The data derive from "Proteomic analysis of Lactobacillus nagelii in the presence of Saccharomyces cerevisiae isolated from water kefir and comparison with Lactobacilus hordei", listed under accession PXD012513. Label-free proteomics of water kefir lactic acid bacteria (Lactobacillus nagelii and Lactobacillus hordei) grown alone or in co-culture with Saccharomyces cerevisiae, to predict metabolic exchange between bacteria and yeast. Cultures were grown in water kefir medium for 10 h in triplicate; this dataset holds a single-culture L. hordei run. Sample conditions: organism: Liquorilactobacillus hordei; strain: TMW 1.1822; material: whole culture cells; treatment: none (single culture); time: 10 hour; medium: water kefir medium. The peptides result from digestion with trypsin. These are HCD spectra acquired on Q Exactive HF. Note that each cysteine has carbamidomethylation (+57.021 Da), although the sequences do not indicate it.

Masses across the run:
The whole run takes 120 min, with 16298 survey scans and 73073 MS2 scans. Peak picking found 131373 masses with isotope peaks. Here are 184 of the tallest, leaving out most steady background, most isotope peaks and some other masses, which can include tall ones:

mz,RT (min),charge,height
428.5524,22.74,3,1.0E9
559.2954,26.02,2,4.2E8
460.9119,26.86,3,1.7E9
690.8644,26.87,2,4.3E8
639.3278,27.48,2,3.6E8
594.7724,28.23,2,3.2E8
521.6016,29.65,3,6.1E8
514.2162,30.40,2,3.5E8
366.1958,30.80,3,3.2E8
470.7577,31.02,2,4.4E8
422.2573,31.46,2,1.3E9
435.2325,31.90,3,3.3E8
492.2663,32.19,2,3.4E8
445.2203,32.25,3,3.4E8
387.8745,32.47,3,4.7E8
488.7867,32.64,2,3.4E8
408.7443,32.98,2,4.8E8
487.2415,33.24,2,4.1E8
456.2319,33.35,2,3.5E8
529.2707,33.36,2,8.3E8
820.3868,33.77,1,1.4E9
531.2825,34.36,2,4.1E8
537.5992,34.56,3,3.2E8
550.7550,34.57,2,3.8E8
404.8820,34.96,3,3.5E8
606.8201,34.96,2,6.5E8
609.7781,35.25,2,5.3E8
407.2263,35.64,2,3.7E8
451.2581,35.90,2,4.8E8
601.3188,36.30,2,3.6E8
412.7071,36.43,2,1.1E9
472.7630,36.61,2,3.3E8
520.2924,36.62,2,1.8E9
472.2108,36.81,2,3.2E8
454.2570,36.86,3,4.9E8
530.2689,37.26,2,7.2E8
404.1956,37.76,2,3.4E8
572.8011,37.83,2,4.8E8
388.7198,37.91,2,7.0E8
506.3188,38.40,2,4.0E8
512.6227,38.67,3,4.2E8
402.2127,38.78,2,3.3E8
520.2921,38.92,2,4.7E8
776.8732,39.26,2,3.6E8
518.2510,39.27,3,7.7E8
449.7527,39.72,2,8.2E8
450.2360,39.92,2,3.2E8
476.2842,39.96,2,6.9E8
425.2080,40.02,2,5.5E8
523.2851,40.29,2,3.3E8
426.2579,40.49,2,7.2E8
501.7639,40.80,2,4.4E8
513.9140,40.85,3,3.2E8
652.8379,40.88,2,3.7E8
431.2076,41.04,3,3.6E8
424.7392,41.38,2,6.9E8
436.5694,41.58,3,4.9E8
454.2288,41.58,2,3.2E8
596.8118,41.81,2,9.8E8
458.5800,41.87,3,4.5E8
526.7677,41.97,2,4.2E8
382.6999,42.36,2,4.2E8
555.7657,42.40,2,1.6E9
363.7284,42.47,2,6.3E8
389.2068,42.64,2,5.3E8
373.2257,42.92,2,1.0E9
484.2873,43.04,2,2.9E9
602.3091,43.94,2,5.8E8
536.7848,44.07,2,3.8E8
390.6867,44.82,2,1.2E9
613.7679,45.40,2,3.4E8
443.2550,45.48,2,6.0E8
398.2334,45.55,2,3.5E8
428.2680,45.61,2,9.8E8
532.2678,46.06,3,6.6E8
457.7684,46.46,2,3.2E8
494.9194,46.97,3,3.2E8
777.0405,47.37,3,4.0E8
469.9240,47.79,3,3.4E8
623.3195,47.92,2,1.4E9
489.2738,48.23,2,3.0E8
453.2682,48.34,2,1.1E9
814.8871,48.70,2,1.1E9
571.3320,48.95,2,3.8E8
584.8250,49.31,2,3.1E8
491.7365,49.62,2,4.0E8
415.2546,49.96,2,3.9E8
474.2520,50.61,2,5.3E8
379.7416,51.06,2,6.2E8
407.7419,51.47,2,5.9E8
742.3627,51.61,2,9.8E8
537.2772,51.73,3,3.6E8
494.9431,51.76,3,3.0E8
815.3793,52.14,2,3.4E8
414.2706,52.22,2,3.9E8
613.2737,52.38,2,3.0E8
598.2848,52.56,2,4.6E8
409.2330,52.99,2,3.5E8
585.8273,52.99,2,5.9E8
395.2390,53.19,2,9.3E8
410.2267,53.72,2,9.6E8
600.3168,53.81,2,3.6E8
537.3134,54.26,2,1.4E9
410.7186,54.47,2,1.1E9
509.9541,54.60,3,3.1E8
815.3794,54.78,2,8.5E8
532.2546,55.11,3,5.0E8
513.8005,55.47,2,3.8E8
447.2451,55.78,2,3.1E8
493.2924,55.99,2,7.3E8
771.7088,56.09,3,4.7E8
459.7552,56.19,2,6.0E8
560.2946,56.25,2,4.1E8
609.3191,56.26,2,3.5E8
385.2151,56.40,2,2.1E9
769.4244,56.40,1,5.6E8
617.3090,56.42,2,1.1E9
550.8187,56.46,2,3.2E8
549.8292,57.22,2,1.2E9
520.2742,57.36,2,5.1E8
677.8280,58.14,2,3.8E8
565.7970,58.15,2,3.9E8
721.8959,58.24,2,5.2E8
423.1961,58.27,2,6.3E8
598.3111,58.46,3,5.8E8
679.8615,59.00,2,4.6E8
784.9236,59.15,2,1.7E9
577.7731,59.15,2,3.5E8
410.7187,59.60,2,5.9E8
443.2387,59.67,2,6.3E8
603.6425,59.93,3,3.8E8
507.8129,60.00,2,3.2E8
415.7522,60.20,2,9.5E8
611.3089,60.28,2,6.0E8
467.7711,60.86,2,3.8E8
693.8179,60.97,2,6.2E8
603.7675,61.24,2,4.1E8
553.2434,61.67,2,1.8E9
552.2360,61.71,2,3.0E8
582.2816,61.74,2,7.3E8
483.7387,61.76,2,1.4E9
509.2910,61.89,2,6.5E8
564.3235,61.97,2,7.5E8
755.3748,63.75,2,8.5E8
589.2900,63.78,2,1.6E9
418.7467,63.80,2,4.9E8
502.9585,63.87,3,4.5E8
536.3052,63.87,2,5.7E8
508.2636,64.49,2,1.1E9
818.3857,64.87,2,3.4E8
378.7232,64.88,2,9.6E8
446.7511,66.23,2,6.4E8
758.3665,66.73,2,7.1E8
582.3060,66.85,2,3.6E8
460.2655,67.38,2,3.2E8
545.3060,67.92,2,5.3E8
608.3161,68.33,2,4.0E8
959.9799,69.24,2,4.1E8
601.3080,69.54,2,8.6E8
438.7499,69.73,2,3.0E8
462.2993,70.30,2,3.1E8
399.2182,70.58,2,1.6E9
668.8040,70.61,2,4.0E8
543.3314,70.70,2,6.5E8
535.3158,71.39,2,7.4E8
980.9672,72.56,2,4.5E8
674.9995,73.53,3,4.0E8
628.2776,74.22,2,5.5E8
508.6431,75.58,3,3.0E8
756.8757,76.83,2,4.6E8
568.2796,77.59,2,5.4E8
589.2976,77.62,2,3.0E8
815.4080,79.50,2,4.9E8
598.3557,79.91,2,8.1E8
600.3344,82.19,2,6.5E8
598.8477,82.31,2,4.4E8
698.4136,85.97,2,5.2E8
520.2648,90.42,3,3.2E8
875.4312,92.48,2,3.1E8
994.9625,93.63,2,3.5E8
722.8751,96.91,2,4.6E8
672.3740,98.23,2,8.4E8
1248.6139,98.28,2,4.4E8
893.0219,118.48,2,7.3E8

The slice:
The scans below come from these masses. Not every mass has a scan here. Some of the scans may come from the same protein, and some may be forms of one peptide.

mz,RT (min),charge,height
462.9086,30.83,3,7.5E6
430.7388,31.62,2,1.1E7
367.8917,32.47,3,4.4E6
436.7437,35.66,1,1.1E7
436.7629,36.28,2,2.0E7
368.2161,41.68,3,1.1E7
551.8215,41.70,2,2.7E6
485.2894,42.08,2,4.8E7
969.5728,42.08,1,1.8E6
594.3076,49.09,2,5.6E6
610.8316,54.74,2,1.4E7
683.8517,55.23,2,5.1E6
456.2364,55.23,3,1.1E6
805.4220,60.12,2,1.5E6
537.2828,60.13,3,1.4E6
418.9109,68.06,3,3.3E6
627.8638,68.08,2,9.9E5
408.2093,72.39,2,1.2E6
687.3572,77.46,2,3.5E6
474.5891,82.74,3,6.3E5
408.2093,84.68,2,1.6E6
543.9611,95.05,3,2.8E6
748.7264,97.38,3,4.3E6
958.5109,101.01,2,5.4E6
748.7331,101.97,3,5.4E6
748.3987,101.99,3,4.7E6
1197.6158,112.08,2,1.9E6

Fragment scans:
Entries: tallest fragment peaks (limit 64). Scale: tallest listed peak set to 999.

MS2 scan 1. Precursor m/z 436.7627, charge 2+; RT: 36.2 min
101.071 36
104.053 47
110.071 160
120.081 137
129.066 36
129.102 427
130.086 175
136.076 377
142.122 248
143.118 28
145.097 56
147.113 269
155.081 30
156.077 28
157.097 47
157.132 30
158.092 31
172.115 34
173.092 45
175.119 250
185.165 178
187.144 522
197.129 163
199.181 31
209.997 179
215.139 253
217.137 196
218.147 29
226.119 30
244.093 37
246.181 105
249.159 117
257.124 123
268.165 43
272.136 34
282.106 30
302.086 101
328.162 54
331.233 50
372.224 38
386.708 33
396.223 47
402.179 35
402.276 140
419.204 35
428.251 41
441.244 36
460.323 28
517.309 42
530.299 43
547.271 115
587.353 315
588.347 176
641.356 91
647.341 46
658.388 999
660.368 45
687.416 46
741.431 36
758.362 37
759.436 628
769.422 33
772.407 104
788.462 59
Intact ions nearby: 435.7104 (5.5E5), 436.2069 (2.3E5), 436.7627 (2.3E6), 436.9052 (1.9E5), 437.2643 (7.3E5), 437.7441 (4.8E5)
Shortlist:
- ITAGQALAK: likely, 80%
- ITAGQAIAK: unlikely, 20%
Source protein: Pyruvate oxidase (BSQ49_08970, A0A3S6QQI6, Liquorilactobacillus hordei)
Ions assigned (first sequence):
101.071 36 immonium Q
104.053 47 ?
110.071 160 ?
120.081 137 ?
129.066 36 int. AG
129.102 427 y1-H2O
130.086 175 y1-NH3
136.076 377 ?
142.122 248 ?
143.118 28 ?
145.097 56 int. TA-CO
147.113 269 y1
155.081 30 int. TA-H2O
156.077 28 ?
157.097 47 ?
157.132 30 ?
158.092 31 ?
172.115 34 ?
173.092 45 int. TA
175.119 250 ?
185.165 178 ?
187.144 522 a2
197.129 163 b2-H2O
199.181 31 ?
209.997 179 ?
215.139 253 b2
217.137 196 ?
218.147 29 y2
226.119 30 ?
244.093 37 ?
246.181 105 ?
249.159 117 ?
257.124 123 int. AGQ
268.165 43 b3-H2O
272.136 34 ?
282.106 30 ?
302.086 101 ?
328.162 54 int. AGQA
331.233 50 y3
372.224 38 ?
386.708 33 ?
396.223 47 ?
402.179 35 ?
402.276 140 y4
419.204 35 ?
428.251 41 prec-NH3²⁺
441.244 36 ?
460.323 28 ?
517.309 42 ?
530.299 43 ?
547.271 115 ?
587.353 315 y6
588.347 176 ?
641.356 91 y7-NH3
647.341 46 ?
658.388 999 y7
660.368 45 ?
687.416 46 ?
741.431 36 y8-H2O
758.362 37 ?
759.436 628 y8
769.422 33 ?
772.407 104 ?
788.462 59 ?

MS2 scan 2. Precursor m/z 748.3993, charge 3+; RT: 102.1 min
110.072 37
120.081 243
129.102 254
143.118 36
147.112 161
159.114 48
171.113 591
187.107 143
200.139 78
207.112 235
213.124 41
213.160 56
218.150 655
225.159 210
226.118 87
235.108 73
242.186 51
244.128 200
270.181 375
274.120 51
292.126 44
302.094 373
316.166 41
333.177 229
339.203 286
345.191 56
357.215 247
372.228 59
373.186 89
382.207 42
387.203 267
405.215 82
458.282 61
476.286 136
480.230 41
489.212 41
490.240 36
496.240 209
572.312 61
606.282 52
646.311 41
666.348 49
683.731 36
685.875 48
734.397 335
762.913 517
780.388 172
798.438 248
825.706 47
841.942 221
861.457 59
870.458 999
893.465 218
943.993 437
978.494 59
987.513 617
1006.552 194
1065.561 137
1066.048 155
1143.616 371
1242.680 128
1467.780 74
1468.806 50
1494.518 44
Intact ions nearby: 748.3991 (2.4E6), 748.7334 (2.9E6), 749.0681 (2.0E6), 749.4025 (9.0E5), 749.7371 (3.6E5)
Shortlist:
- IGVSFGSAGPGAVHLLNGLYDAK: confident, 99%
Source protein: Pyruvate oxidase (BSQ49_08970, A0A3S6QQI6, Liquorilactobacillus hordei)
Ions assigned:
110.072 37 immonium H
120.081 243 immonium F
129.102 254 y1-H2O
143.118 36 a2
147.112 161 y1
159.114 48 int. VS-CO
171.113 591 b2
187.107 143 int. VS
200.139 78 y2-H2O
207.112 235 int. SF-CO
213.124 41 ?
213.160 56 ?
218.150 655 y2
225.159 210 ?
226.118 87 int. AGP
235.108 73 int. SF
242.186 51 a3
244.128 200 int. GVS
270.181 375 b3
274.120 51 ?
292.126 44 ?
302.094 373 ?
316.166 41 ?
333.177 229 y3
339.203 286 b4-H2O
345.191 56 ?
357.215 247 b4
372.228 59 ?
373.186 89 ?
382.207 42 ?
387.203 267 ?
405.215 82 ?
458.282 61 ?
476.286 136 ?
480.230 41 ?
489.212 41 ?
490.240 36 ?
496.240 209 y4
572.312 61 y10²⁺
606.282 52 ?
646.311 41 ?
666.348 49 y6
683.731 36 ?
685.875 48 y13²⁺
734.397 335 y14²⁺
762.913 517 y15²⁺
780.388 172 y7
798.438 248 y16²⁺
825.706 47 ?
841.942 221 y17²⁺
861.457 59 y18-H2O²⁺
870.458 999 y18²⁺
893.465 218 y8
943.993 437 y19²⁺
978.494 59 y20-H2O²⁺
987.513 617 y20²⁺
1006.552 194 y9
1065.561 137 y22²⁺
1066.048 155 ?
1143.616 371 y10
1242.680 128 y11
1467.780 74 y14
1468.806 50 ?
1494.518 44 ?

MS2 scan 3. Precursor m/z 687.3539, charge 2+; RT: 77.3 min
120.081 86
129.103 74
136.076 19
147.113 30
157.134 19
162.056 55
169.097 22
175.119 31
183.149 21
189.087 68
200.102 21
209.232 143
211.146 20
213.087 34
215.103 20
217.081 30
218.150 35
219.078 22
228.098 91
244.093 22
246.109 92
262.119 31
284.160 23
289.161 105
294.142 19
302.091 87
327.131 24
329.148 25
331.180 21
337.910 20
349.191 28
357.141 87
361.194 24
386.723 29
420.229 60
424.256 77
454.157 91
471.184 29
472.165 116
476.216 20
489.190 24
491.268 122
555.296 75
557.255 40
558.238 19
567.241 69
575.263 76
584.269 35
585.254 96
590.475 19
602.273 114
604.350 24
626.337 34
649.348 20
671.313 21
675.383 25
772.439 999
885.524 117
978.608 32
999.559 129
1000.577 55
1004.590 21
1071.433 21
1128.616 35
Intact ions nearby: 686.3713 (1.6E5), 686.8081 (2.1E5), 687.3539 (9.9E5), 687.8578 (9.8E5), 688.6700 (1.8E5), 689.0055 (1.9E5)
Shortlist:
- SGTENLPAIAAMAK: probable, 90%
Source protein: Aminotransferase V (BSQ49_04635, A0A3Q8CXD4, Liquorilactobacillus hordei)
Ions assigned:
120.081 86 ?
129.103 74 y1-H2O
136.076 19 ?
147.113 30 y1
157.134 19 ?
162.056 55 ?
169.097 22 int. PA
175.119 31 ?
183.149 21 int. LP-CO
189.087 68 ?
200.102 21 ?
209.232 143 ?
211.146 20 int. LP
213.087 34 ?
215.103 20 ?
217.081 30 ?
218.150 35 y2
219.078 22 ?
228.098 91 b3-H2O
244.093 22 int. EN
246.109 92 b3
262.119 31 ?
284.160 23 ?
289.161 105 ?
294.142 19 ?
302.091 87 ?
327.131 24 ?
329.148 25 ?
331.180 21 y3-H2O
337.910 20 ?
349.191 28 y3
357.141 87 b4-H2O
361.194 24 ?
386.723 29 y8²⁺
420.229 60 y4
424.256 77 int. PAIAA
454.157 91 ?
471.184 29 b5-H2O
472.165 116 b5-NH3
476.216 20 ?
489.190 24 b5
491.268 122 y5
555.296 75 int. PAIAAM
557.255 40 ?
558.238 19 ?
567.241 69 ?
575.263 76 ?
584.269 35 b6-H2O
585.254 96 b6-NH3
590.475 19 ?
602.273 114 b6
604.350 24 y6
626.337 34 ?
649.348 20 ?
671.313 21 ?
675.383 25 y7
772.439 999 y8
885.524 117 y9
978.608 32 ?
999.559 129 y10
1000.577 55 ?
1004.590 21 ?
1071.433 21 ?
1128.616 35 y11

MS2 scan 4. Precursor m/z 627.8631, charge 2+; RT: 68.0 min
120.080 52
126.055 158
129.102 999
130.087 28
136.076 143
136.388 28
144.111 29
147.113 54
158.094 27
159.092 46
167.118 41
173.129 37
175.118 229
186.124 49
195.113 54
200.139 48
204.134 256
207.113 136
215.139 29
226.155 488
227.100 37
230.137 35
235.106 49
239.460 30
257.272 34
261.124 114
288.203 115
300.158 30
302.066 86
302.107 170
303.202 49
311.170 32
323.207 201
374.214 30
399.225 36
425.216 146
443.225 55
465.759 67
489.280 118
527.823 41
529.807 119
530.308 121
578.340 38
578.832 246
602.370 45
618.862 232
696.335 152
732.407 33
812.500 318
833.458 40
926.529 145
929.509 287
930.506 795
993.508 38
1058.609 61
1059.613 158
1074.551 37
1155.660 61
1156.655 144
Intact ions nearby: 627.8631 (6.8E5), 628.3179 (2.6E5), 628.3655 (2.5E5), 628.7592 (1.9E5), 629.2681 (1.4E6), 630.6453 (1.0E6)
Shortlist:
- EAKNPILWVGK: confident, 99%
Source protein: Pyruvate oxidase (BSQ49_08970, A0A3S6QQI6, Liquorilactobacillus hordei)
Ions assigned:
120.080 52 ?
126.055 158 ?
129.102 999 y1-H2O
130.087 28 y1-NH3
136.076 143 ?
136.388 28 ?
144.111 29 ?
147.113 54 y1
158.094 27 ?
159.092 46 immonium W
167.118 41 ?
173.129 37 ?
175.118 229 ?
186.124 49 y2-H2O
195.113 54 ?
200.139 48 ?
204.134 256 y2
207.113 136 ?
215.139 29 ?
226.155 488 ?
227.100 37 ?
230.137 35 ?
235.106 49 ?
239.460 30 ?
257.272 34 ?
261.124 114 ?
288.203 115 ?
300.158 30 ?
302.066 86 ?
302.107 170 ?
303.202 49 y3
311.170 32 b3-H2O
323.207 201 ?
374.214 30 ?
399.225 36 ?
425.216 146 b4-H2O
443.225 55 b4
465.759 67 ?
489.280 118 y4
527.823 41 y9²⁺
529.807 119 ?
530.308 121 ?
578.340 38 ?
578.832 246 ?
602.370 45 y5
618.862 232 prec-H2O²⁺
696.335 152 ?
732.407 33 ?
812.500 318 y7
833.458 40 ?
926.529 145 ?
929.509 287 ?
930.506 795 ?
993.508 38 ?
1058.609 61 ?
1059.613 158 ?
1074.551 37 ?
1155.660 61 ?
1156.655 144 ?

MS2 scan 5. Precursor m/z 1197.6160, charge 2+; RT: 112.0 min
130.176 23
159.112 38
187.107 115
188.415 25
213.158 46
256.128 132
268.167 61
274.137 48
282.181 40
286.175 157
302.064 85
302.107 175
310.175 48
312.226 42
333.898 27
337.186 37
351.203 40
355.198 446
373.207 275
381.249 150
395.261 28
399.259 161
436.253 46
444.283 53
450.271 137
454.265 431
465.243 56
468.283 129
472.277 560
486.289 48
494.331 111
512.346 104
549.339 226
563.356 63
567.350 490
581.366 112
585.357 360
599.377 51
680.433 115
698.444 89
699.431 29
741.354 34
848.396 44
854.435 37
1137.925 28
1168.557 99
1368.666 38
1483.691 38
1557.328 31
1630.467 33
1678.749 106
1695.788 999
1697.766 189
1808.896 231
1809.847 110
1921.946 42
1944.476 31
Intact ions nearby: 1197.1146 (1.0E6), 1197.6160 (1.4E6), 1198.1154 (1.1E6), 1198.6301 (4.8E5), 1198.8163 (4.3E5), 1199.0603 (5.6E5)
Shortlist:
- SVSVVIIPDDLSGQEIEFNGFK at M+1: confident, 99%
Source protein: Pyruvate oxidase (BSQ49_08970, A0A3S6QQI6, Liquorilactobacillus hordei)
Ions assigned:
130.176 23 ?
159.112 38 a2
187.107 115 b2
188.415 25 ?
213.158 46 int. VI
256.128 132 b3-H2O
268.167 61 int. VSV-H2O
274.137 48 b3
282.181 40 ?
286.175 157 int. VSV
302.064 85 ?
302.107 175 ?
310.175 48 ?
312.226 42 int. VVI
333.898 27 ?
337.186 37 ?
351.203 40 y3
355.198 446 b4-H2O
373.207 275 b4
381.249 150 ?
395.261 28 ?
399.259 161 int. SVVI
436.253 46 ?
444.283 53 a5
450.271 137 ?
454.265 431 b5-H2O
465.243 56 y4
468.283 129 ?
472.277 560 b5
486.289 48 ?
494.331 111 ?
512.346 104 ?
549.339 226 ?
563.356 63 ?
567.350 490 b6-H2O
581.366 112 ?
585.357 360 b6
599.377 51 ?
680.433 115 b7-H2O
698.444 89 b7
699.431 29 ?
741.354 34 y6
848.396 44 y15²⁺
854.435 37 y7
1137.925 28 ?
1168.557 99 y10
1368.666 38 y12
1483.691 38 y13
1557.328 31 ?
1630.467 33 ?
1678.749 106 y15-NH3
1695.788 999 y15
1697.766 189 ?
1808.896 231 ?
1809.847 110 ?
1921.946 42 y17
1944.476 31 ?

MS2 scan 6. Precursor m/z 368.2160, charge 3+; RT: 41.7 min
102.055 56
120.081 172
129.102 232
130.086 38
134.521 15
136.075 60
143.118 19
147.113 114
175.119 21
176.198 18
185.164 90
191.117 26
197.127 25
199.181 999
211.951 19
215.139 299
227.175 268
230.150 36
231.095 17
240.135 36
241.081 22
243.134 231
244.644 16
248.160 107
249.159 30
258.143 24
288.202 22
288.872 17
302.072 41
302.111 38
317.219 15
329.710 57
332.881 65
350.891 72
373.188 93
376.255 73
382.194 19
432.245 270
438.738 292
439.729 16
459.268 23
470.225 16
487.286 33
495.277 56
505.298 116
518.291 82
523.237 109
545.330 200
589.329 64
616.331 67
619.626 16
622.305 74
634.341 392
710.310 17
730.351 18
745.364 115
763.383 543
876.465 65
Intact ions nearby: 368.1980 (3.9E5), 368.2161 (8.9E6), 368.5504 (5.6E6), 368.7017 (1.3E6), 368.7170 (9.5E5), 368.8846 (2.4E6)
Shortlist:
- LLLEEEKTK: confident, 99%
Source protein: Aminotransferase V (BSQ49_04635, A0A3Q8CXD4, Liquorilactobacillus hordei)
Ions assigned:
102.055 56 immonium E
120.081 172 ?
129.102 232 y1-H2O
130.086 38 y1-NH3
134.521 15 ?
136.075 60 ?
143.118 19 ?
147.113 114 y1
175.119 21 ?
176.198 18 ?
185.164 90 ?
191.117 26 ?
197.127 25 ?
199.181 999 a2
211.951 19 ?
215.139 299 int. LE-CO
227.175 268 b2
230.150 36 y2-H2O
231.095 17 ?
240.135 36 int. EK-H2O
241.081 22 ?
243.134 231 int. LE
244.644 16 ?
248.160 107 y2
249.159 30 ?
258.143 24 int. EK
288.202 22 ?
288.872 17 ?
302.072 41 ?
302.111 38 ?
317.219 15 ?
329.710 57 ?
332.881 65 ?
350.891 72 ?
373.188 93 y6-H2O²⁺
376.255 73 y3
382.194 19 y6²⁺
432.245 270 ?
438.738 292 y7²⁺
439.729 16 ?
459.268 23 ?
470.225 16 ?
487.286 33 y4-H2O
495.277 56 y8²⁺
505.298 116 y4
518.291 82 ?
523.237 109 ?
545.330 200 ?
589.329 64 ?
616.331 67 y5-H2O
619.626 16 ?
622.305 74 ?
634.341 392 y5
710.310 17 ?
730.351 18 ?
745.364 115 y6-H2O
763.383 543 y6
876.465 65 y7

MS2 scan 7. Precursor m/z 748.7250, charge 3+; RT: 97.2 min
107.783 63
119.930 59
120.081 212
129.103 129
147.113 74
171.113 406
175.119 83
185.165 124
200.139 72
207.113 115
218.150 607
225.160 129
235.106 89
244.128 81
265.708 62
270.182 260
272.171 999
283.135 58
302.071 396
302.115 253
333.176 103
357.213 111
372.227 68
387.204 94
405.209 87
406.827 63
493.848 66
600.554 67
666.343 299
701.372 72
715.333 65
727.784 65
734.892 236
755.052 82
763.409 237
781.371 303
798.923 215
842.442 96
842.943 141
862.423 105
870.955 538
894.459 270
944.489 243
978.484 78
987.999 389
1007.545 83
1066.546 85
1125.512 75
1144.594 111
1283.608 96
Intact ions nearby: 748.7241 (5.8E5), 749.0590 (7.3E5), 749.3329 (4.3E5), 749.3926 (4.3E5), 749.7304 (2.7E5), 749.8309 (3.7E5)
Against scan 2, the neutral mass is about 0.98 Da heavier. Recurring here: scan 2's b2, b3, b4, y1, y2, y3 and y6. Moved by the same mass, divided by the ion's charge: scan 2's y7 to 781.371, y8 to 894.459, y9 to 1007.545, y10 to 1144.594, y14²⁺ to 734.892.
Shortlist:
- IGVSFGSAGPGAVHLLN(deam)GLYDAK: confident, 99%
Source protein: Pyruvate oxidase (BSQ49_08970, A0A3S6QQI6, Liquorilactobacillus hordei)
Ions assigned:
107.783 63 ?
119.930 59 ?
120.081 212 immonium F
129.103 129 y1-H2O
147.113 74 y1
171.113 406 b2
175.119 83 ?
185.165 124 ?
200.139 72 y2-H2O
207.113 115 ?
218.150 607 y2
225.160 129 ?
235.106 89 ?
244.128 81 int. GVS
265.708 62 ?
270.182 260 b3
272.171 999 ?
283.135 58 ?
302.071 396 ?
302.115 253 ?
333.176 103 y3
357.213 111 b4
372.227 68 ?
387.204 94 ?
405.209 87 ?
406.827 63 ?
493.848 66 ?
600.554 67 ?
666.343 299 y6
701.372 72 b8-H2O
715.333 65 ?
727.784 65 ?
734.892 236 y14²⁺
755.052 82 ?
763.409 237 y15²⁺
781.371 303 y7
798.923 215 y16²⁺
842.442 96 y17²⁺
842.943 141 y17²⁺ 13C
862.423 105 y18-NH3²⁺
870.955 538 y18²⁺
894.459 270 y8
944.489 243 y19²⁺
978.484 78 ?
987.999 389 y20²⁺
1007.545 83 y9
1066.546 85 ?
1125.512 75 ?
1144.594 111 y10
1283.608 96 ?

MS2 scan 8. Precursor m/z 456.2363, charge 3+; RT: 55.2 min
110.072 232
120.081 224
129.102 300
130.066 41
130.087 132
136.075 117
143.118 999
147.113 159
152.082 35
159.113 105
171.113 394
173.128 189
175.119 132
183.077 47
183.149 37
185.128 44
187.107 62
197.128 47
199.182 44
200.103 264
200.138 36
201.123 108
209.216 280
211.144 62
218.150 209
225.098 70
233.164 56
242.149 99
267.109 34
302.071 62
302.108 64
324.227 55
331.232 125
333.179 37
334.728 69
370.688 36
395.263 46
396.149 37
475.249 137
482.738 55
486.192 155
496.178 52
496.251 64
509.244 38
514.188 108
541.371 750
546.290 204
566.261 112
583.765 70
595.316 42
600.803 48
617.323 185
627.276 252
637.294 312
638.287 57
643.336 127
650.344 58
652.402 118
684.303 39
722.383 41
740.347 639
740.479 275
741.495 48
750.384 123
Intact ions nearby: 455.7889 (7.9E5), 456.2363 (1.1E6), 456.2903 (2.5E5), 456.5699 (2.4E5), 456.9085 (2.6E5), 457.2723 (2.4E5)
Shortlist:
- HEEIGALAAAADAK: probable, 90%
- HEEVAALAAAADAK: unlikely, 10%
Source protein: Pyruvate oxidase (BSQ49_08970, A0A3S6QQI6, Liquorilactobacillus hordei)
Ions assigned (first sequence):
110.072 232 immonium H
120.081 224 ?
129.102 300 y1-H2O
130.066 41 ?
130.087 132 y1-NH3
136.075 117 ?
143.118 999 ?
147.113 159 y1
152.082 35 ?
159.113 105 ?
171.113 394 ?
173.128 189 ?
175.119 132 ?
183.077 47 ?
183.149 37 ?
185.128 44 ?
187.107 62 ?
197.128 47 ?
199.182 44 ?
200.103 264 ?
200.138 36 y2-H2O
201.123 108 y2-NH3
209.216 280 ?
211.144 62 ?
218.150 209 y2
225.098 70 ?
233.164 56 ?
242.149 99 int. IGA
267.109 34 b2
302.071 62 ?
302.108 64 ?
324.227 55 ?
331.232 125 ?
333.179 37 y3
334.728 69 ?
370.688 36 ?
395.263 46 ?
396.149 37 b3
475.249 137 y5
482.738 55 ?
486.192 155 ?
496.178 52 ?
496.251 64 ?
509.244 38 b4
514.188 108 ?
541.371 750 ?
546.290 204 y6
566.261 112 b5
583.765 70 ?
595.316 42 ?
600.803 48 ?
617.323 185 y7
627.276 252 ?
637.294 312 b6
638.287 57 ?
643.336 127 ?
650.344 58 ?
652.402 118 ?
684.303 39 ?
722.383 41 a7
740.347 639 ?
740.479 275 ?
741.495 48 ?
750.384 123 b7

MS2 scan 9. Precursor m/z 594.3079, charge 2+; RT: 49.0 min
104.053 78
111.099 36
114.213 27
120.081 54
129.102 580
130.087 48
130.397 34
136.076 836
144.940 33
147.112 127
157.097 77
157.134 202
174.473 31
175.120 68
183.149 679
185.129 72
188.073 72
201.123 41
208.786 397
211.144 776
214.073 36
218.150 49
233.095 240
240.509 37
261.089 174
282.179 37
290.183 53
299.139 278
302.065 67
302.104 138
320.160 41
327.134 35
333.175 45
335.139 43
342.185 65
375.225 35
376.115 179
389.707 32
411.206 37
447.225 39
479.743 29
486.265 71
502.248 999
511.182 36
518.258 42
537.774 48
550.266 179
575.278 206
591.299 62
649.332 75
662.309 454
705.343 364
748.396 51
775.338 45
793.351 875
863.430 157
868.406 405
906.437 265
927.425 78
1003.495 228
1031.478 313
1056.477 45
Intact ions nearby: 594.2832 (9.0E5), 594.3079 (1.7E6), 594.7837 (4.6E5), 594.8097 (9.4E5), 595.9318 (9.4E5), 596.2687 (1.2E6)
Shortlist:
- LAPLMSGGGQEK: confident, 98%
Source protein: Aminotransferase V (BSQ49_04635, A0A3Q8CXD4, Liquorilactobacillus hordei)
Ions assigned:
104.053 78 immonium M
111.099 36 ?
114.213 27 ?
120.081 54 ?
129.102 580 y1-H2O
130.087 48 y1-NH3
130.397 34 ?
136.076 836 ?
144.940 33 ?
147.112 127 y1
157.097 77 ?
157.134 202 a2
174.473 31 ?
175.120 68 ?
183.149 679 ?
185.129 72 b2
188.073 72 ?
201.123 41 ?
208.786 397 ?
211.144 776 ?
214.073 36 ?
218.150 49 ?
233.095 240 ?
240.509 37 ?
261.089 174 ?
282.179 37 b3
290.183 53 ?
299.139 278 ?
302.065 67 ?
302.104 138 ?
320.160 41 ?
327.134 35 ?
333.175 45 ?
335.139 43 ?
342.185 65 int. PLM
375.225 35 ?
376.115 179 ?
389.707 32 ?
411.206 37 ?
447.225 39 ?
479.743 29 ?
486.265 71 ?
502.248 999 y10²⁺
511.182 36 ?
518.258 42 y5
537.774 48 ?
550.266 179 ?
575.278 206 y6
591.299 62 ?
649.332 75 ?
662.309 454 y7
705.343 364 ?
748.396 51 ?
775.338 45 y8-H2O
793.351 875 y8
863.430 157 ?
868.406 405 ?
906.437 265 y9
927.425 78 ?
1003.495 228 y10
1031.478 313 ?
1056.477 45 ?

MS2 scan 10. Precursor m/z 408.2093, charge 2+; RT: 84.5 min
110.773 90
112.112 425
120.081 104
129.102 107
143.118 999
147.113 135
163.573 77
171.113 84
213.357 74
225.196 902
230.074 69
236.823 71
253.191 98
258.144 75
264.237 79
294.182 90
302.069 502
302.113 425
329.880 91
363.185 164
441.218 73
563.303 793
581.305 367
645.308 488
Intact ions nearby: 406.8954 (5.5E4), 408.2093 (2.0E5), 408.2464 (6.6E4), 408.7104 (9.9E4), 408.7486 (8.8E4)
Shortlist:
- GIGFM(ox)FK: confident, 99%
Source protein: Aminotransferase V (BSQ49_04635, A0A3Q8CXD4, Liquorilactobacillus hordei)
Ions assigned:
110.773 90 ?
112.112 425 ?
120.081 104 immonium F
129.102 107 y1-H2O
143.118 999 a2
147.113 135 y1
163.573 77 ?
171.113 84 b2
213.357 74 ?
225.196 902 ?
230.074 69 ?
236.823 71 ?
253.191 98 ?
258.144 75 ?
264.237 79 ?
294.182 90 y2
302.069 502 ?
302.113 425 ?
329.880 91 ?
363.185 164 ?
441.218 73 y3
563.303 793 ?
581.305 367 y5-CH4SO
645.308 488 y5

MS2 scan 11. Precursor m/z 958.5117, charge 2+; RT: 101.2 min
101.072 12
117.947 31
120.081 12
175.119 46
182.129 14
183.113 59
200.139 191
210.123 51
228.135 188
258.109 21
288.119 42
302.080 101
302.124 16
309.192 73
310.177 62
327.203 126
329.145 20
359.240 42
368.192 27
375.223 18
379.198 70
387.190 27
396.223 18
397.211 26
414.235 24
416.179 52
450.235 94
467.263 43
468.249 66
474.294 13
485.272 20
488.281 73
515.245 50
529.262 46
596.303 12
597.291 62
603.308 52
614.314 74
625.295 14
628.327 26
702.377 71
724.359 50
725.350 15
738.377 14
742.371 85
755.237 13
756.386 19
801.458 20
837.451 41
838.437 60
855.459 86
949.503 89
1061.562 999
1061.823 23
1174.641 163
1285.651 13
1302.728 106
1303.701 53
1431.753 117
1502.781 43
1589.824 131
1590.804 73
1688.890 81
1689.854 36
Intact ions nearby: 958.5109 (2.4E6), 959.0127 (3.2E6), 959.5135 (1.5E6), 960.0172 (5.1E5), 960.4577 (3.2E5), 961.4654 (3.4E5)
Shortlist:
- QVVSAEQIPYVVDEAIR: confident, 99%
Source protein: Pyruvate oxidase (BSQ49_08970, A0A3S6QQI6, Liquorilactobacillus hordei)
Ions assigned:
101.072 12 a1
117.947 31 ?
120.081 12 ?
175.119 46 y1
182.129 14 ?
183.113 59 ?
200.139 191 a2
210.123 51 b2-H2O
228.135 188 b2
258.109 21 int. EQ
288.119 42 int. SAE
302.080 101 ?
302.124 16 ?
309.192 73 b3-H2O
310.177 62 b3-NH3
327.203 126 b3
329.145 20 int. AEQ
359.240 42 y3
368.192 27 ?
375.223 18 ?
379.198 70 ?
387.190 27 int. VSAE
396.223 18 b4-H2O
397.211 26 b4-NH3
414.235 24 b4
416.179 52 int. SAEQ
450.235 94 ?
467.263 43 b5-H2O
468.249 66 b5-NH3
474.294 13 ?
485.272 20 b5
488.281 73 y4
515.245 50 ?
529.262 46 ?
596.303 12 b6-H2O
597.291 62 b6-NH3
603.308 52 y5
614.314 74 b6
625.295 14 ?
628.327 26 ?
702.377 71 y6
724.359 50 b7-H2O
725.350 15 b7-NH3
738.377 14 ?
742.371 85 b7
755.237 13 ?
756.386 19 ?
801.458 20 y7
837.451 41 b8-H2O
838.437 60 b8-NH3
855.459 86 b8
949.503 89 prec-H2O²⁺
1061.562 999 y9
1061.823 23 ?
1174.641 163 y10
1285.651 13 ?
1302.728 106 ?
1303.701 53 ?
1431.753 117 y12
1502.781 43 y13
1589.824 131 y14
1590.804 73 ?
1688.890 81 y15
1689.854 36 ?

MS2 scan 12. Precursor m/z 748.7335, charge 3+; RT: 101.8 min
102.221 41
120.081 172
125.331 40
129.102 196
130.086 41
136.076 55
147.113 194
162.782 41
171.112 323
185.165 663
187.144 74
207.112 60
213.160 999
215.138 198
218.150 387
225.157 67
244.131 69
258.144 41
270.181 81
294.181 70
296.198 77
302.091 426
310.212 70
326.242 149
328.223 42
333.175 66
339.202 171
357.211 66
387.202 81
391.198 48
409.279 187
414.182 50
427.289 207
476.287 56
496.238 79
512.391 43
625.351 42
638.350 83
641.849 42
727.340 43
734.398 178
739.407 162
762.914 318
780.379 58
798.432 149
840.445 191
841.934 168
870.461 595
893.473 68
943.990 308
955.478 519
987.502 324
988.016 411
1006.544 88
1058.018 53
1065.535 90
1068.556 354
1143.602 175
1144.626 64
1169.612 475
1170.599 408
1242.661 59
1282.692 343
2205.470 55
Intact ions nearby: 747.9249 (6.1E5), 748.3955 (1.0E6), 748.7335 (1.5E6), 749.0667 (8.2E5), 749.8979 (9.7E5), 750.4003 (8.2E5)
Shortlist:
- IGVSFGSAGPGAVHLLNGLYDAK at M+1: confident, 99%
Source protein: Pyruvate oxidase (BSQ49_08970, A0A3S6QQI6, Liquorilactobacillus hordei)
Ions assigned:
102.221 41 ?
120.081 172 immonium F
125.331 40 ?
129.102 196 y1-H2O
130.086 41 y1-NH3
136.076 55 immonium Y
147.113 194 y1
162.782 41 ?
171.112 323 b2
185.165 663 ?
187.144 74 ?
207.112 60 ?
213.160 999 ?
215.138 198 ?
218.150 387 y2
225.157 67 ?
244.131 69 ?
258.144 41 ?
270.181 81 b3
294.181 70 ?
296.198 77 ?
302.091 426 ?
310.212 70 ?
326.242 149 ?
328.223 42 ?
333.175 66 y3
339.202 171 b4-H2O
357.211 66 b4
387.202 81 ?
391.198 48 int. GVSF
409.279 187 ?
414.182 50 ?
427.289 207 ?
476.287 56 ?
496.238 79 y4
512.391 43 ?
625.351 42 ?
638.350 83 ?
641.849 42 ?
727.340 43 ?
734.398 178 y14²⁺
739.407 162 ?
762.914 318 y15²⁺
780.379 58 y7
798.432 149 y16²⁺
840.445 191 ?
841.934 168 y17²⁺
870.461 595 y18²⁺
893.473 68 y8
943.990 308 y19²⁺
955.478 519 ?
987.502 324 y20²⁺
988.016 411 ?
1006.544 88 y9
1058.018 53 ?
1065.535 90 y22²⁺
1068.556 354 ?
1143.602 175 y10
1144.626 64 ?
1169.612 475 ?
1170.599 408 ?
1242.661 59 y11
1282.692 343 ?
2205.470 55 ?

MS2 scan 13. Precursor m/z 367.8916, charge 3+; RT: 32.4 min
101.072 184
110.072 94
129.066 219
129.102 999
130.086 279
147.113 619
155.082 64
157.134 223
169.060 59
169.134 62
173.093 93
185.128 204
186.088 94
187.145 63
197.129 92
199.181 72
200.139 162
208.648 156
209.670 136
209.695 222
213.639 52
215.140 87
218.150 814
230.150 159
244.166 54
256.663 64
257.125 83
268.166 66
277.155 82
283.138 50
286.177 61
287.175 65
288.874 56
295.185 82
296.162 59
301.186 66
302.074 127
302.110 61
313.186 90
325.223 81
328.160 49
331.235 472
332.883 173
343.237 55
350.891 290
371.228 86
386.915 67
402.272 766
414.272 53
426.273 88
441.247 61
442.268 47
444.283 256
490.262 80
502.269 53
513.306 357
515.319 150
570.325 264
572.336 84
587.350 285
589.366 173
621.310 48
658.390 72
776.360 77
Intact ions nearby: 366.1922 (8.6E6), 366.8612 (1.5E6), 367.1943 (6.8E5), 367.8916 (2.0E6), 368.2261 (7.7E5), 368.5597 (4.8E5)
Shortlist:
- TKITAGQALAK: likely, 80%
- TKITAGQAIAK: unlikely, 20%
Source protein: Pyruvate oxidase (BSQ49_08970, A0A3S6QQI6, Liquorilactobacillus hordei)
Ions assigned (first sequence):
101.072 184 immonium Q
110.072 94 ?
129.066 219 int. AG
129.102 999 y1-H2O
130.086 279 y1-NH3
147.113 619 y1
155.082 64 int. TA-H2O
157.134 223 int. AL-CO
169.060 59 ?
169.134 62 ?
173.093 93 int. TA
185.128 204 int. AL
186.088 94 int. GQ
187.145 63 int. IT-CO
197.129 92 int. IT-H2O
199.181 72 ?
200.139 162 y2-H2O
208.648 156 ?
209.670 136 ?
209.695 222 ?
213.639 52 b4-H2O²⁺
215.140 87 int. IT
218.150 814 y2
230.150 159 b2
244.166 54 ?
256.663 64 ?
257.125 83 int. AGQ
268.166 66 int. ITA-H2O
277.155 82 ?
283.138 50 ?
286.177 61 int. ITA
287.175 65 ?
288.874 56 ?
295.185 82 ?
296.162 59 ?
301.186 66 ?
302.074 127 ?
302.110 61 ?
313.186 90 int. QAL
325.223 81 b3-H2O
328.160 49 int. AGQA
331.235 472 y3
332.883 173 ?
343.237 55 b3
350.891 290 ?
371.228 86 ?
386.915 67 ?
402.272 766 y4
414.272 53 int. KITA
426.273 88 b4-H2O
441.247 61 ?
442.268 47 ?
444.283 256 b4
490.262 80 ?
502.269 53 ?
513.306 357 y5-NH3
515.319 150 b5
570.325 264 y6-NH3
572.336 84 b6
587.350 285 y6
589.366 173 ?
621.310 48 ?
658.390 72 y7
776.360 77 ?

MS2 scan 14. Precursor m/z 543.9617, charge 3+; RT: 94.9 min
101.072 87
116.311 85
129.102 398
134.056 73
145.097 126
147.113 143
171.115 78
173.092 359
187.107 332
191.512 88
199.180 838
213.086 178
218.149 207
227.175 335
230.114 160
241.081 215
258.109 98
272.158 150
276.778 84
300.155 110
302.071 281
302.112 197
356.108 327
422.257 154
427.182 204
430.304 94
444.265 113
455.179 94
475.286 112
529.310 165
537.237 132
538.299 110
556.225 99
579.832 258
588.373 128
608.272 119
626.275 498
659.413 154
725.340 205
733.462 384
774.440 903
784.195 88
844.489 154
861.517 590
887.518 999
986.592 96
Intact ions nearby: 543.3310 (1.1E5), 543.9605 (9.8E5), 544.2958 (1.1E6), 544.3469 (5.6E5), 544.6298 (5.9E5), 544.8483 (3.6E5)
Shortlist:
- QEDVTAVLDALKEAK: confident, 99%
Source protein: Pyruvate oxidase (BSQ49_08970, A0A3S6QQI6, Liquorilactobacillus hordei)
Ions assigned:
101.072 87 a1
116.311 85 ?
129.102 398 y1-H2O
134.056 73 ?
145.097 126 int. TA-CO
147.113 143 y1
171.115 78 int. AV
173.092 359 int. TA
187.107 332 ?
191.512 88 ?
199.180 838 ?
213.086 178 ?
218.149 207 y2
227.175 335 ?
230.114 160 a2
241.081 215 b2-NH3
258.109 98 b2
272.158 150 int. VTA
276.778 84 ?
300.155 110 int. LDA
302.071 281 ?
302.112 197 ?
356.108 327 b3-NH3
422.257 154 ?
427.182 204 ?
430.304 94 ?
444.265 113 y8²⁺
455.179 94 b4-NH3
475.286 112 y4
529.310 165 y10²⁺
537.237 132 ?
538.299 110 ?
556.225 99 b5-NH3
579.832 258 y11²⁺
588.373 128 y5
608.272 119 ?
626.275 498 b6-H2O
659.413 154 y6
725.340 205 b7-H2O
733.462 384 ?
774.440 903 y7
784.195 88 ?
844.489 154 ?
861.517 590 ?
887.518 999 y8
986.592 96 y9

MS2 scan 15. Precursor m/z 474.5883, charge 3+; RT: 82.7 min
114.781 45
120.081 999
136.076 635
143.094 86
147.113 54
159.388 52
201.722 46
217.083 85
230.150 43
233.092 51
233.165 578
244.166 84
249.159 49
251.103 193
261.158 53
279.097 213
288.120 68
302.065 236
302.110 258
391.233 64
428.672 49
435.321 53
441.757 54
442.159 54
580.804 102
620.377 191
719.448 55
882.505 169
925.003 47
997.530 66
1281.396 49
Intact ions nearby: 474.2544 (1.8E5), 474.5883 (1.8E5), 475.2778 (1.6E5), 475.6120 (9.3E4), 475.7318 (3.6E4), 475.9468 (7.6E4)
Shortlist:
- FIYDYVTKFPK at M+1: confident, 99%
Source protein: Aminotransferase V (BSQ49_04635, A0A3Q8CXD4, Liquorilactobacillus hordei)
Ions assigned:
114.781 45 ?
120.081 999 immonium F
136.076 635 immonium Y
143.094 86 ?
147.113 54 y1
159.388 52 ?
201.722 46 ?
217.083 85 ?
230.150 43 int. TK
233.092 51 ?
233.165 578 a2
244.166 84 y2
249.159 49 ?
251.103 193 int. YD-CO
261.158 53 b2
279.097 213 int. YD
288.120 68 ?
302.065 236 ?
302.110 258 ?
391.233 64 y3
428.672 49 ?
435.321 53 ?
441.757 54 y7²⁺
442.159 54 int. YDY
580.804 102 y9²⁺
620.377 191 y5
719.448 55 y6
882.505 169 y7
925.003 47 ?
997.530 66 y8
1281.396 49 ?

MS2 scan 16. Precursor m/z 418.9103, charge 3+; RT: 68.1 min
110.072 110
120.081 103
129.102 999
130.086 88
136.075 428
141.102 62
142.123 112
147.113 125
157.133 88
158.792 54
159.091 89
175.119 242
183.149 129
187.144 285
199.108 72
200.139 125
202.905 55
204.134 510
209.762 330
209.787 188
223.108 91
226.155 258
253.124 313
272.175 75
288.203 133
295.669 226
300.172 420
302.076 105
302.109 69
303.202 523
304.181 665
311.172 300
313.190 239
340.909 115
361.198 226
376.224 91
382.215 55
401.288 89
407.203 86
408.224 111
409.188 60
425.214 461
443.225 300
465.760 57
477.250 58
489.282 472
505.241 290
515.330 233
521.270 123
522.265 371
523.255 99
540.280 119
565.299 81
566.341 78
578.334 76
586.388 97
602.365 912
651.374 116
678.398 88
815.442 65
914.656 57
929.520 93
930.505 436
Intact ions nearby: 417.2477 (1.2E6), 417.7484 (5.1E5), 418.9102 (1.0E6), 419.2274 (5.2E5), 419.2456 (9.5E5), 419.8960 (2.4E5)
Same neutral mass as scan 4, at another charge and at about the same time. The peaks in common include scan 4's b4, y1, y2, y3, y4 and y5.
Shortlist:
- EAKNPILWVGK: confident, 99%
Source protein: Pyruvate oxidase (BSQ49_08970, A0A3S6QQI6, Liquorilactobacillus hordei)
Ions assigned:
110.072 110 ?
120.081 103 ?
129.102 999 y1-H2O
130.086 88 y1-NH3
136.075 428 ?
141.102 62 ?
142.123 112 ?
147.113 125 y1
157.133 88 ?
158.792 54 ?
159.091 89 immonium W
175.119 242 ?
183.149 129 ?
187.144 285 ?
199.108 72 ?
200.139 125 ?
202.905 55 ?
204.134 510 y2
209.762 330 ?
209.787 188 ?
223.108 91 ?
226.155 258 ?
253.124 313 ?
272.175 75 ?
288.203 133 ?
295.669 226 ?
300.172 420 ?
302.076 105 ?
302.109 69 ?
303.202 523 y3
304.181 665 ?
311.172 300 b3-H2O
313.190 239 ?
340.909 115 ?
361.198 226 ?
376.224 91 ?
382.215 55 ?
401.288 89 ?
407.203 86 ?
408.224 111 ?
409.188 60 ?
425.214 461 b4-H2O
443.225 300 b4
465.760 57 ?
477.250 58 ?
489.282 472 y4
505.241 290 ?
515.330 233 ?
521.270 123 ?
522.265 371 b5-H2O
523.255 99 b5-NH3
540.280 119 b5
565.299 81 ?
566.341 78 ?
578.334 76 ?
586.388 97 ?
602.365 912 y5
651.374 116 ?
678.398 88 ?
815.442 65 ?
914.656 57 ?
929.520 93 ?
930.505 436 ?

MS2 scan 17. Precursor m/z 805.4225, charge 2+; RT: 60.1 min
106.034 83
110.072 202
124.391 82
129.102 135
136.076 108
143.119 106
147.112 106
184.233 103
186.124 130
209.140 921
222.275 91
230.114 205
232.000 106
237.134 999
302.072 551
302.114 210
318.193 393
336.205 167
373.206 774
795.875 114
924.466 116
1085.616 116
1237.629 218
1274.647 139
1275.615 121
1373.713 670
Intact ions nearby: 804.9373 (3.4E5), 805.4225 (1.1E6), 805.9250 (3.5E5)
Shortlist:
- HVVSGTLNAMNIPEK: probable, 90%
Source protein: Aminotransferase V (BSQ49_04635, A0A3Q8CXD4, Liquorilactobacillus hordei)
Ions assigned:
106.034 83 ?
110.072 202 immonium H
124.391 82 ?
129.102 135 y1-H2O
136.076 108 ?
143.119 106 ?
147.112 106 y1
184.233 103 ?
186.124 130 ?
209.140 921 a2
222.275 91 ?
230.114 205 ?
232.000 106 ?
237.134 999 b2
302.072 551 ?
302.114 210 ?
318.193 393 b3-H2O
336.205 167 b3
373.206 774 y3
795.875 114 ?
924.466 116 ?
1085.616 116 ?
1237.629 218 b12
1274.647 139 y12
1275.615 121 ?
1373.713 670 y13

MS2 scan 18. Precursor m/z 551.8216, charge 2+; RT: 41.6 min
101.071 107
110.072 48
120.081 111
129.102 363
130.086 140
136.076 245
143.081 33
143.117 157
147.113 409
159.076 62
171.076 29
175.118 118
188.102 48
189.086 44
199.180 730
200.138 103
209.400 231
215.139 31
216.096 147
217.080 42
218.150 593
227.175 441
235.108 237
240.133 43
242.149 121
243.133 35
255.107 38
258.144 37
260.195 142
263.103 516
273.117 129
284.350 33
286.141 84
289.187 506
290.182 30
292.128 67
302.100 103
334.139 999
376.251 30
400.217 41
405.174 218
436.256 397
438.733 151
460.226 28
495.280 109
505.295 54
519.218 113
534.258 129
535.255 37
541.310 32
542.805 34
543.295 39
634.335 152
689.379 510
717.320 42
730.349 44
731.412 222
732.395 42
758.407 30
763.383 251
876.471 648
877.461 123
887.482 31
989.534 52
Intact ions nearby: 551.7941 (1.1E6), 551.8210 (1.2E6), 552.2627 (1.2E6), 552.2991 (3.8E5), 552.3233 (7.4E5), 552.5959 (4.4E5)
The same neutral mass as scan 6, in a different charge state and at about the same time. Shared peaks include that scan's y1, y3, y4, y5, y6, y7, y7²⁺ and y8²⁺.
Shortlist:
- LLLEEEKTK: confident, 99%
Source protein: Aminotransferase V (BSQ49_04635, A0A3Q8CXD4, Liquorilactobacillus hordei)
Ions assigned:
101.071 107 ?
110.072 48 ?
120.081 111 ?
129.102 363 y1-H2O
130.086 140 y1-NH3
136.076 245 ?
143.081 33 ?
143.117 157 ?
147.113 409 y1
159.076 62 ?
171.076 29 ?
175.118 118 ?
188.102 48 ?
189.086 44 ?
199.180 730 a2
200.138 103 ?
209.400 231 ?
215.139 31 ?
216.096 147 ?
217.080 42 ?
218.150 593 ?
227.175 441 b2
235.108 237 ?
240.133 43 ?
242.149 121 ?
243.133 35 ?
255.107 38 ?
258.144 37 ?
260.195 142 ?
263.103 516 ?
273.117 129 ?
284.350 33 ?
286.141 84 ?
289.187 506 ?
290.182 30 ?
292.128 67 ?
302.100 103 ?
334.139 999 ?
376.251 30 y3
400.217 41 ?
405.174 218 ?
436.256 397 ?
438.733 151 y7²⁺
460.226 28 ?
495.280 109 y8²⁺
505.295 54 y4
519.218 113 ?
534.258 129 ?
535.255 37 ?
541.310 32 ?
542.805 34 prec-H2O²⁺
543.295 39 ?
634.335 152 y5
689.379 510 ?
717.320 42 ?
730.349 44 ?
731.412 222 ?
732.395 42 ?
758.407 30 ?
763.383 251 y6
876.471 648 y7
877.461 123 ?
887.482 31 ?
989.534 52 y8

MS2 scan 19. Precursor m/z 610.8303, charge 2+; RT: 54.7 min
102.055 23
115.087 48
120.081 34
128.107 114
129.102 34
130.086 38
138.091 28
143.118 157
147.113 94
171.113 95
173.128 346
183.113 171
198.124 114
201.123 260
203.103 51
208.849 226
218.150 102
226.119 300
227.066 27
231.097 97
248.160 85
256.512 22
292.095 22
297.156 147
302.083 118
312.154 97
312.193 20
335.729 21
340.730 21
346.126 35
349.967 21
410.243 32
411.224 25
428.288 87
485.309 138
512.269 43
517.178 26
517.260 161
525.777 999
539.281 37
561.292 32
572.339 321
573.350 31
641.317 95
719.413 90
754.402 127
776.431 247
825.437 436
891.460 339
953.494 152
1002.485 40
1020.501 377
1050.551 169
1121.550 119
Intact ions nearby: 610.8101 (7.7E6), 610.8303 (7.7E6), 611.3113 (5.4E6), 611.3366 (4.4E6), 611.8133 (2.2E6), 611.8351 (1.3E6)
Shortlist:
- VAPQALETYTK: confident, 99%
Source protein: Aminotransferase V (BSQ49_04635, A0A3Q8CXD4, Liquorilactobacillus hordei)
Ions assigned:
102.055 23 immonium E
115.087 48 ?
120.081 34 ?
128.107 114 ?
129.102 34 y1-H2O
130.086 38 y1-NH3
138.091 28 ?
143.118 157 a2
147.113 94 y1
171.113 95 b2
173.128 346 ?
183.113 171 ?
198.124 114 ?
201.123 260 ?
203.103 51 ?
208.849 226 ?
218.150 102 ?
226.119 300 ?
227.066 27 ?
231.097 97 ?
248.160 85 y2
256.512 22 ?
292.095 22 ?
297.156 147 int. APQ
302.083 118 ?
312.154 97 y5-H2O²⁺
312.193 20 ?
335.729 21 ?
340.730 21 ?
346.126 35 ?
349.967 21 ?
410.243 32 int. PQAL
411.224 25 y3
428.288 87 ?
485.309 138 ?
512.269 43 y4
517.178 26 ?
517.260 161 y9-NH3²⁺
525.777 999 y9²⁺
539.281 37 int. PQALE
561.292 32 y10²⁺
572.339 321 ?
573.350 31 ?
641.317 95 y5
719.413 90 ?
754.402 127 y6
776.431 247 ?
825.437 436 y7
891.460 339 ?
953.494 152 y8
1002.485 40 ?
1020.501 377 ?
1050.551 169 y9
1121.550 119 ?
Looks chimeric with: VTEDGFSGPIAK (2+, m/z 610.81): b2 (201.123), y2 (218.150), y4 (428.288), y5 (485.309), y6 (572.339), y7 (719.413), y8 (776.431), y9 (891.460), y10 (1020.501), y11 (1121.550)

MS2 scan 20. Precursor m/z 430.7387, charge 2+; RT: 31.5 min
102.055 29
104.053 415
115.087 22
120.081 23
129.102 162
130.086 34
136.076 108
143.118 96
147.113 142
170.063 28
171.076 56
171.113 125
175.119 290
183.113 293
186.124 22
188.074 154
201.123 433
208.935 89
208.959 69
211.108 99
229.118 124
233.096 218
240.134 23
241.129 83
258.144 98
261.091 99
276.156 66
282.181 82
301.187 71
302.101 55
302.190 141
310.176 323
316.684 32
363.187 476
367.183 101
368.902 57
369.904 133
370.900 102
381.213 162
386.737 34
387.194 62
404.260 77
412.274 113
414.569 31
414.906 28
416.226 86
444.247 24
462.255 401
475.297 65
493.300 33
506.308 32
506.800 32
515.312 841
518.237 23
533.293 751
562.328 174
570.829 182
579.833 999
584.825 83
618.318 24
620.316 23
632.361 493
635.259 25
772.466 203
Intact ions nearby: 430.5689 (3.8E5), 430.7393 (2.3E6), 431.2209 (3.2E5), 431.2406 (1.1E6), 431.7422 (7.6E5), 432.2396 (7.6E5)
Shortlist:
- EVVAVSEK: confident, 99%
Source protein: Pyruvate oxidase (BSQ49_08970, A0A3S6QQI6, Liquorilactobacillus hordei)
Ions assigned:
102.055 29 a1
104.053 415 ?
115.087 22 ?
120.081 23 ?
129.102 162 y1-H2O
130.086 34 y1-NH3
136.076 108 ?
143.118 96 ?
147.113 142 y1
170.063 28 ?
171.076 56 ?
171.113 125 ?
175.119 290 ?
183.113 293 ?
186.124 22 ?
188.074 154 ?
201.123 433 a2
208.935 89 ?
208.959 69 ?
211.108 99 b2-H2O
229.118 124 b2
233.096 218 ?
240.134 23 ?
241.129 83 ?
258.144 98 y2-H2O
261.091 99 ?
276.156 66 y2
282.181 82 ?
301.187 71 ?
302.101 55 ?
302.190 141 ?
310.176 323 b3-H2O
316.684 32 y6²⁺
363.187 476 y3
367.183 101 ?
368.902 57 ?
369.904 133 ?
370.900 102 ?
381.213 162 b4-H2O
386.737 34 ?
387.194 62 ?
404.260 77 ?
412.274 113 ?
414.569 31 ?
414.906 28 ?
416.226 86 ?
444.247 24 y4-H2O
462.255 401 y4
475.297 65 ?
493.300 33 ?
506.308 32 ?
506.800 32 ?
515.312 841 ?
518.237 23 ?
533.293 751 y5
562.328 174 ?
570.829 182 ?
579.833 999 ?
584.825 83 ?
618.318 24 ?
620.316 23 ?
632.361 493 y6
635.259 25 ?
772.466 203 ?

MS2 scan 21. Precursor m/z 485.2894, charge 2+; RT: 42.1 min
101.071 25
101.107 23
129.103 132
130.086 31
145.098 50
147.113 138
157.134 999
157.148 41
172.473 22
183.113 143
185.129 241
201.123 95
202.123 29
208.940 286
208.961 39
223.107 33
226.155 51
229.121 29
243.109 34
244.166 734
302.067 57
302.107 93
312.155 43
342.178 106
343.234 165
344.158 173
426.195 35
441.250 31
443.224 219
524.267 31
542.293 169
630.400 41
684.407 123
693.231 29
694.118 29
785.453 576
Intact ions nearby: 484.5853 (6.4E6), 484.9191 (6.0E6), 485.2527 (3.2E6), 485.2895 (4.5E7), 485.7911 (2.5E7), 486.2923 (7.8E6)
Shortlist:
- AITNQVVPK: confident, 99%
Source protein: Pyruvate oxidase (BSQ49_08970, A0A3S6QQI6, Liquorilactobacillus hordei)
Ions assigned:
101.071 25 immonium Q
101.107 23 immonium K
129.103 132 y1-H2O
130.086 31 y1-NH3
145.098 50 ?
147.113 138 y1
157.134 999 a2
157.148 41 ?
172.473 22 ?
183.113 143 ?
185.129 241 b2
201.123 95 ?
202.123 29 ?
208.940 286 ?
208.961 39 ?
223.107 33 ?
226.155 51 y2-H2O
229.121 29 ?
243.109 34 int. NQ
244.166 734 y2
302.067 57 ?
302.107 93 ?
312.155 43 ?
342.178 106 int. NQV
343.234 165 y3
344.158 173 int. TNQ
426.195 35 ?
441.250 31 ?
443.224 219 int. TNQV
524.267 31 ?
542.293 169 ?
630.400 41 ?
684.407 123 y6
693.231 29 ?
694.118 29 ?
785.453 576 y7

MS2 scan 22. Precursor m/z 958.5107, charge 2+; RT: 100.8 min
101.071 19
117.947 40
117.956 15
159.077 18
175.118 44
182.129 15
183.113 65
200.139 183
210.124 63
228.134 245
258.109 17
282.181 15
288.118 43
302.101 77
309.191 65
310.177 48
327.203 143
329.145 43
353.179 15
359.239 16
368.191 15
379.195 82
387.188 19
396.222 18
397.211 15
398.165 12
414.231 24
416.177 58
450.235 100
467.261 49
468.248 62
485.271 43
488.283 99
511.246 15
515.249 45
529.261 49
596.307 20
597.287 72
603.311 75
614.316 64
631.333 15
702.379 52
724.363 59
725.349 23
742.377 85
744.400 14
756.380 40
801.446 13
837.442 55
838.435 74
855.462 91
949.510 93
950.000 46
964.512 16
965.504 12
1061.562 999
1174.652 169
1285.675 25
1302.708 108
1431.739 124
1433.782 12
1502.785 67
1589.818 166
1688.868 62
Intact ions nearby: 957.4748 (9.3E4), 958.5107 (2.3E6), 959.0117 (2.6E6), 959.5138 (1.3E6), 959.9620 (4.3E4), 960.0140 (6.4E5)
Same precursor as scan 11 and at about the same time. Shared peaks include that scan's y6, y7, y9, y10, y12, y13, y14 and y15.
Shortlist:
- QVVSAEQIPYVVDEAIR: confident, 99%
Source protein: Pyruvate oxidase (BSQ49_08970, A0A3S6QQI6, Liquorilactobacillus hordei)
Ions assigned:
101.071 19 a1
117.947 40 ?
117.956 15 ?
159.077 18 int. SA
175.118 44 y1
182.129 15 ?
183.113 65 ?
200.139 183 a2
210.124 63 b2-H2O
228.134 245 b2
258.109 17 int. EQ
282.181 15 ?
288.118 43 int. SAE
302.101 77 ?
309.191 65 b3-H2O
310.177 48 b3-NH3
327.203 143 b3
329.145 43 int. AEQ
353.179 15 ?
359.239 16 y3
368.191 15 ?
379.195 82 ?
387.188 19 int. VSAE
396.222 18 b4-H2O
397.211 15 b4-NH3
398.165 12 ?
414.231 24 b4
416.177 58 int. SAEQ
450.235 100 ?
467.261 49 b5-H2O
468.248 62 b5-NH3
485.271 43 b5
488.283 99 y4
511.246 15 ?
515.249 45 ?
529.261 49 ?
596.307 20 b6-H2O
597.287 72 b6-NH3
603.311 75 y5
614.316 64 b6
631.333 15 ?
702.379 52 y6
724.363 59 b7-H2O
725.349 23 b7-NH3
742.377 85 b7
744.400 14 ?
756.380 40 ?
801.446 13 y7
837.442 55 b8-H2O
838.435 74 b8-NH3
855.462 91 b8
949.510 93 prec-H2O²⁺
950.000 46 prec-NH3²⁺
964.512 16 y8
965.504 12 ?
1061.562 999 y9
1174.652 169 y10
1285.675 25 y11-NH3
1302.708 108 y11
1431.739 124 y12
1433.782 12 ?
1502.785 67 y13
1589.818 166 y14
1688.868 62 y15

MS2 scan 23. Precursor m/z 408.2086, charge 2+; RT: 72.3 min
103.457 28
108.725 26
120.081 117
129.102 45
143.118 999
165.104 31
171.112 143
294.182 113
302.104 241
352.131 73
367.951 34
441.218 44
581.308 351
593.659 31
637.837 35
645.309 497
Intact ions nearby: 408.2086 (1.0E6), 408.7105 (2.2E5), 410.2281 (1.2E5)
Same precursor as scan 10, but 12 min earlier. Shared peaks include scan 10's b2, y2, y3 and y5.
Shortlist:
- GIGFM(ox)FK: confident, 98%
Source protein: Aminotransferase V (BSQ49_04635, A0A3Q8CXD4, Liquorilactobacillus hordei)
Ions assigned:
103.457 28 ?
108.725 26 ?
120.081 117 immonium F
129.102 45 y1-H2O
143.118 999 a2
165.104 31 ?
171.112 143 b2
294.182 113 y2
302.104 241 ?
352.131 73 int. GFM(ox)
367.951 34 ?
441.218 44 y3
581.308 351 y5-CH4SO
593.659 31 ?
637.837 35 ?
645.309 497 y5

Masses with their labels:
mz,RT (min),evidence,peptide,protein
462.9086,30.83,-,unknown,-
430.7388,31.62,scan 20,EVVAVSEK,Pyruvate oxidase (A0A3S6QQI6)
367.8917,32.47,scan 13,TKITAGQALAK (I or L uncertain),Pyruvate oxidase (A0A3S6QQI6)
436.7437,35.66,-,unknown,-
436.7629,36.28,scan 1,ITAGQALAK (I or L uncertain),Pyruvate oxidase (A0A3S6QQI6)
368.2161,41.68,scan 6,LLLEEEKTK,Aminotransferase V (A0A3Q8CXD4)
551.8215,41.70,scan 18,LLLEEEKTK,Aminotransferase V (A0A3Q8CXD4)
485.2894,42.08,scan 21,AITNQVVPK,Pyruvate oxidase (A0A3S6QQI6)
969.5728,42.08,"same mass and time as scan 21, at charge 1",AITNQVVPK,Pyruvate oxidase (A0A3S6QQI6)
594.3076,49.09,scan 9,LAPLMSGGGQEK,Aminotransferase V (A0A3Q8CXD4)
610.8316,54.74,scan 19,VAPQALETYTK,Aminotransferase V (A0A3Q8CXD4)
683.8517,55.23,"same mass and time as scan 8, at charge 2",HEEIGALAAAADAK,Pyruvate oxidase (A0A3S6QQI6)
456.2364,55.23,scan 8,HEEIGALAAAADAK,Pyruvate oxidase (A0A3S6QQI6)
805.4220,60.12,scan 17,HVVSGTLNAMNIPEK,Aminotransferase V (A0A3Q8CXD4)
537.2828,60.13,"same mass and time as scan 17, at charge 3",HVVSGTLNAMNIPEK,Aminotransferase V (A0A3Q8CXD4)
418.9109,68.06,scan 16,EAKNPILWVGK,Pyruvate oxidase (A0A3S6QQI6)
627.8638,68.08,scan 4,EAKNPILWVGK,Pyruvate oxidase (A0A3S6QQI6)
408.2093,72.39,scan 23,GIGFM(ox)FK,Aminotransferase V (A0A3Q8CXD4)
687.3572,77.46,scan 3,SGTENLPAIAAMAK,Aminotransferase V (A0A3Q8CXD4)
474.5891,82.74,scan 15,FIYDYVTKFPK at M+1,Aminotransferase V (A0A3Q8CXD4)
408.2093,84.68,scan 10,GIGFM(ox)FK,Aminotransferase V (A0A3Q8CXD4)
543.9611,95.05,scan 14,QEDVTAVLDALKEAK,Pyruvate oxidase (A0A3S6QQI6)
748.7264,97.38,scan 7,IGVSFGSAGPGAVHLLN(deam)GLYDAK,Pyruvate oxidase (A0A3S6QQI6)
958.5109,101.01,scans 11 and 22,QVVSAEQIPYVVDEAIR,Pyruvate oxidase (A0A3S6QQI6)
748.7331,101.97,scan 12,IGVSFGSAGPGAVHLLNGLYDAK at M+1,Pyruvate oxidase (A0A3S6QQI6)
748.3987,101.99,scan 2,IGVSFGSAGPGAVHLLNGLYDAK,Pyruvate oxidase (A0A3S6QQI6)
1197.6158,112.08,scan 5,SVSVVIIPDDLSGQEIEFNGFK at M+1,Pyruvate oxidase (A0A3S6QQI6)

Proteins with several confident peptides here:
- Scans 1, 2, 4, 5, 7, 8, 11, 12, 13, 14, 16, 20, 21 and 22: 10 peptides of Pyruvate oxidase (BSQ49_08970, A0A3S6QQI6, Liquorilactobacillus hordei). These scans cover residues 2-12, 51-64, 69-91, 132-148, 155-176, 182-213 and 221-228 of its 582 residues.
- Scans 3, 6, 9, 10, 15, 17, 18, 19 and 23: 7 peptides of Aminotransferase V (BSQ49_04635, A0A3Q8CXD4, Liquorilactobacillus hordei). These scans cover residues 12-22, 208-214, 220-231, 235-248, 252-260, 270-280 and 330-344 of its 382 residues.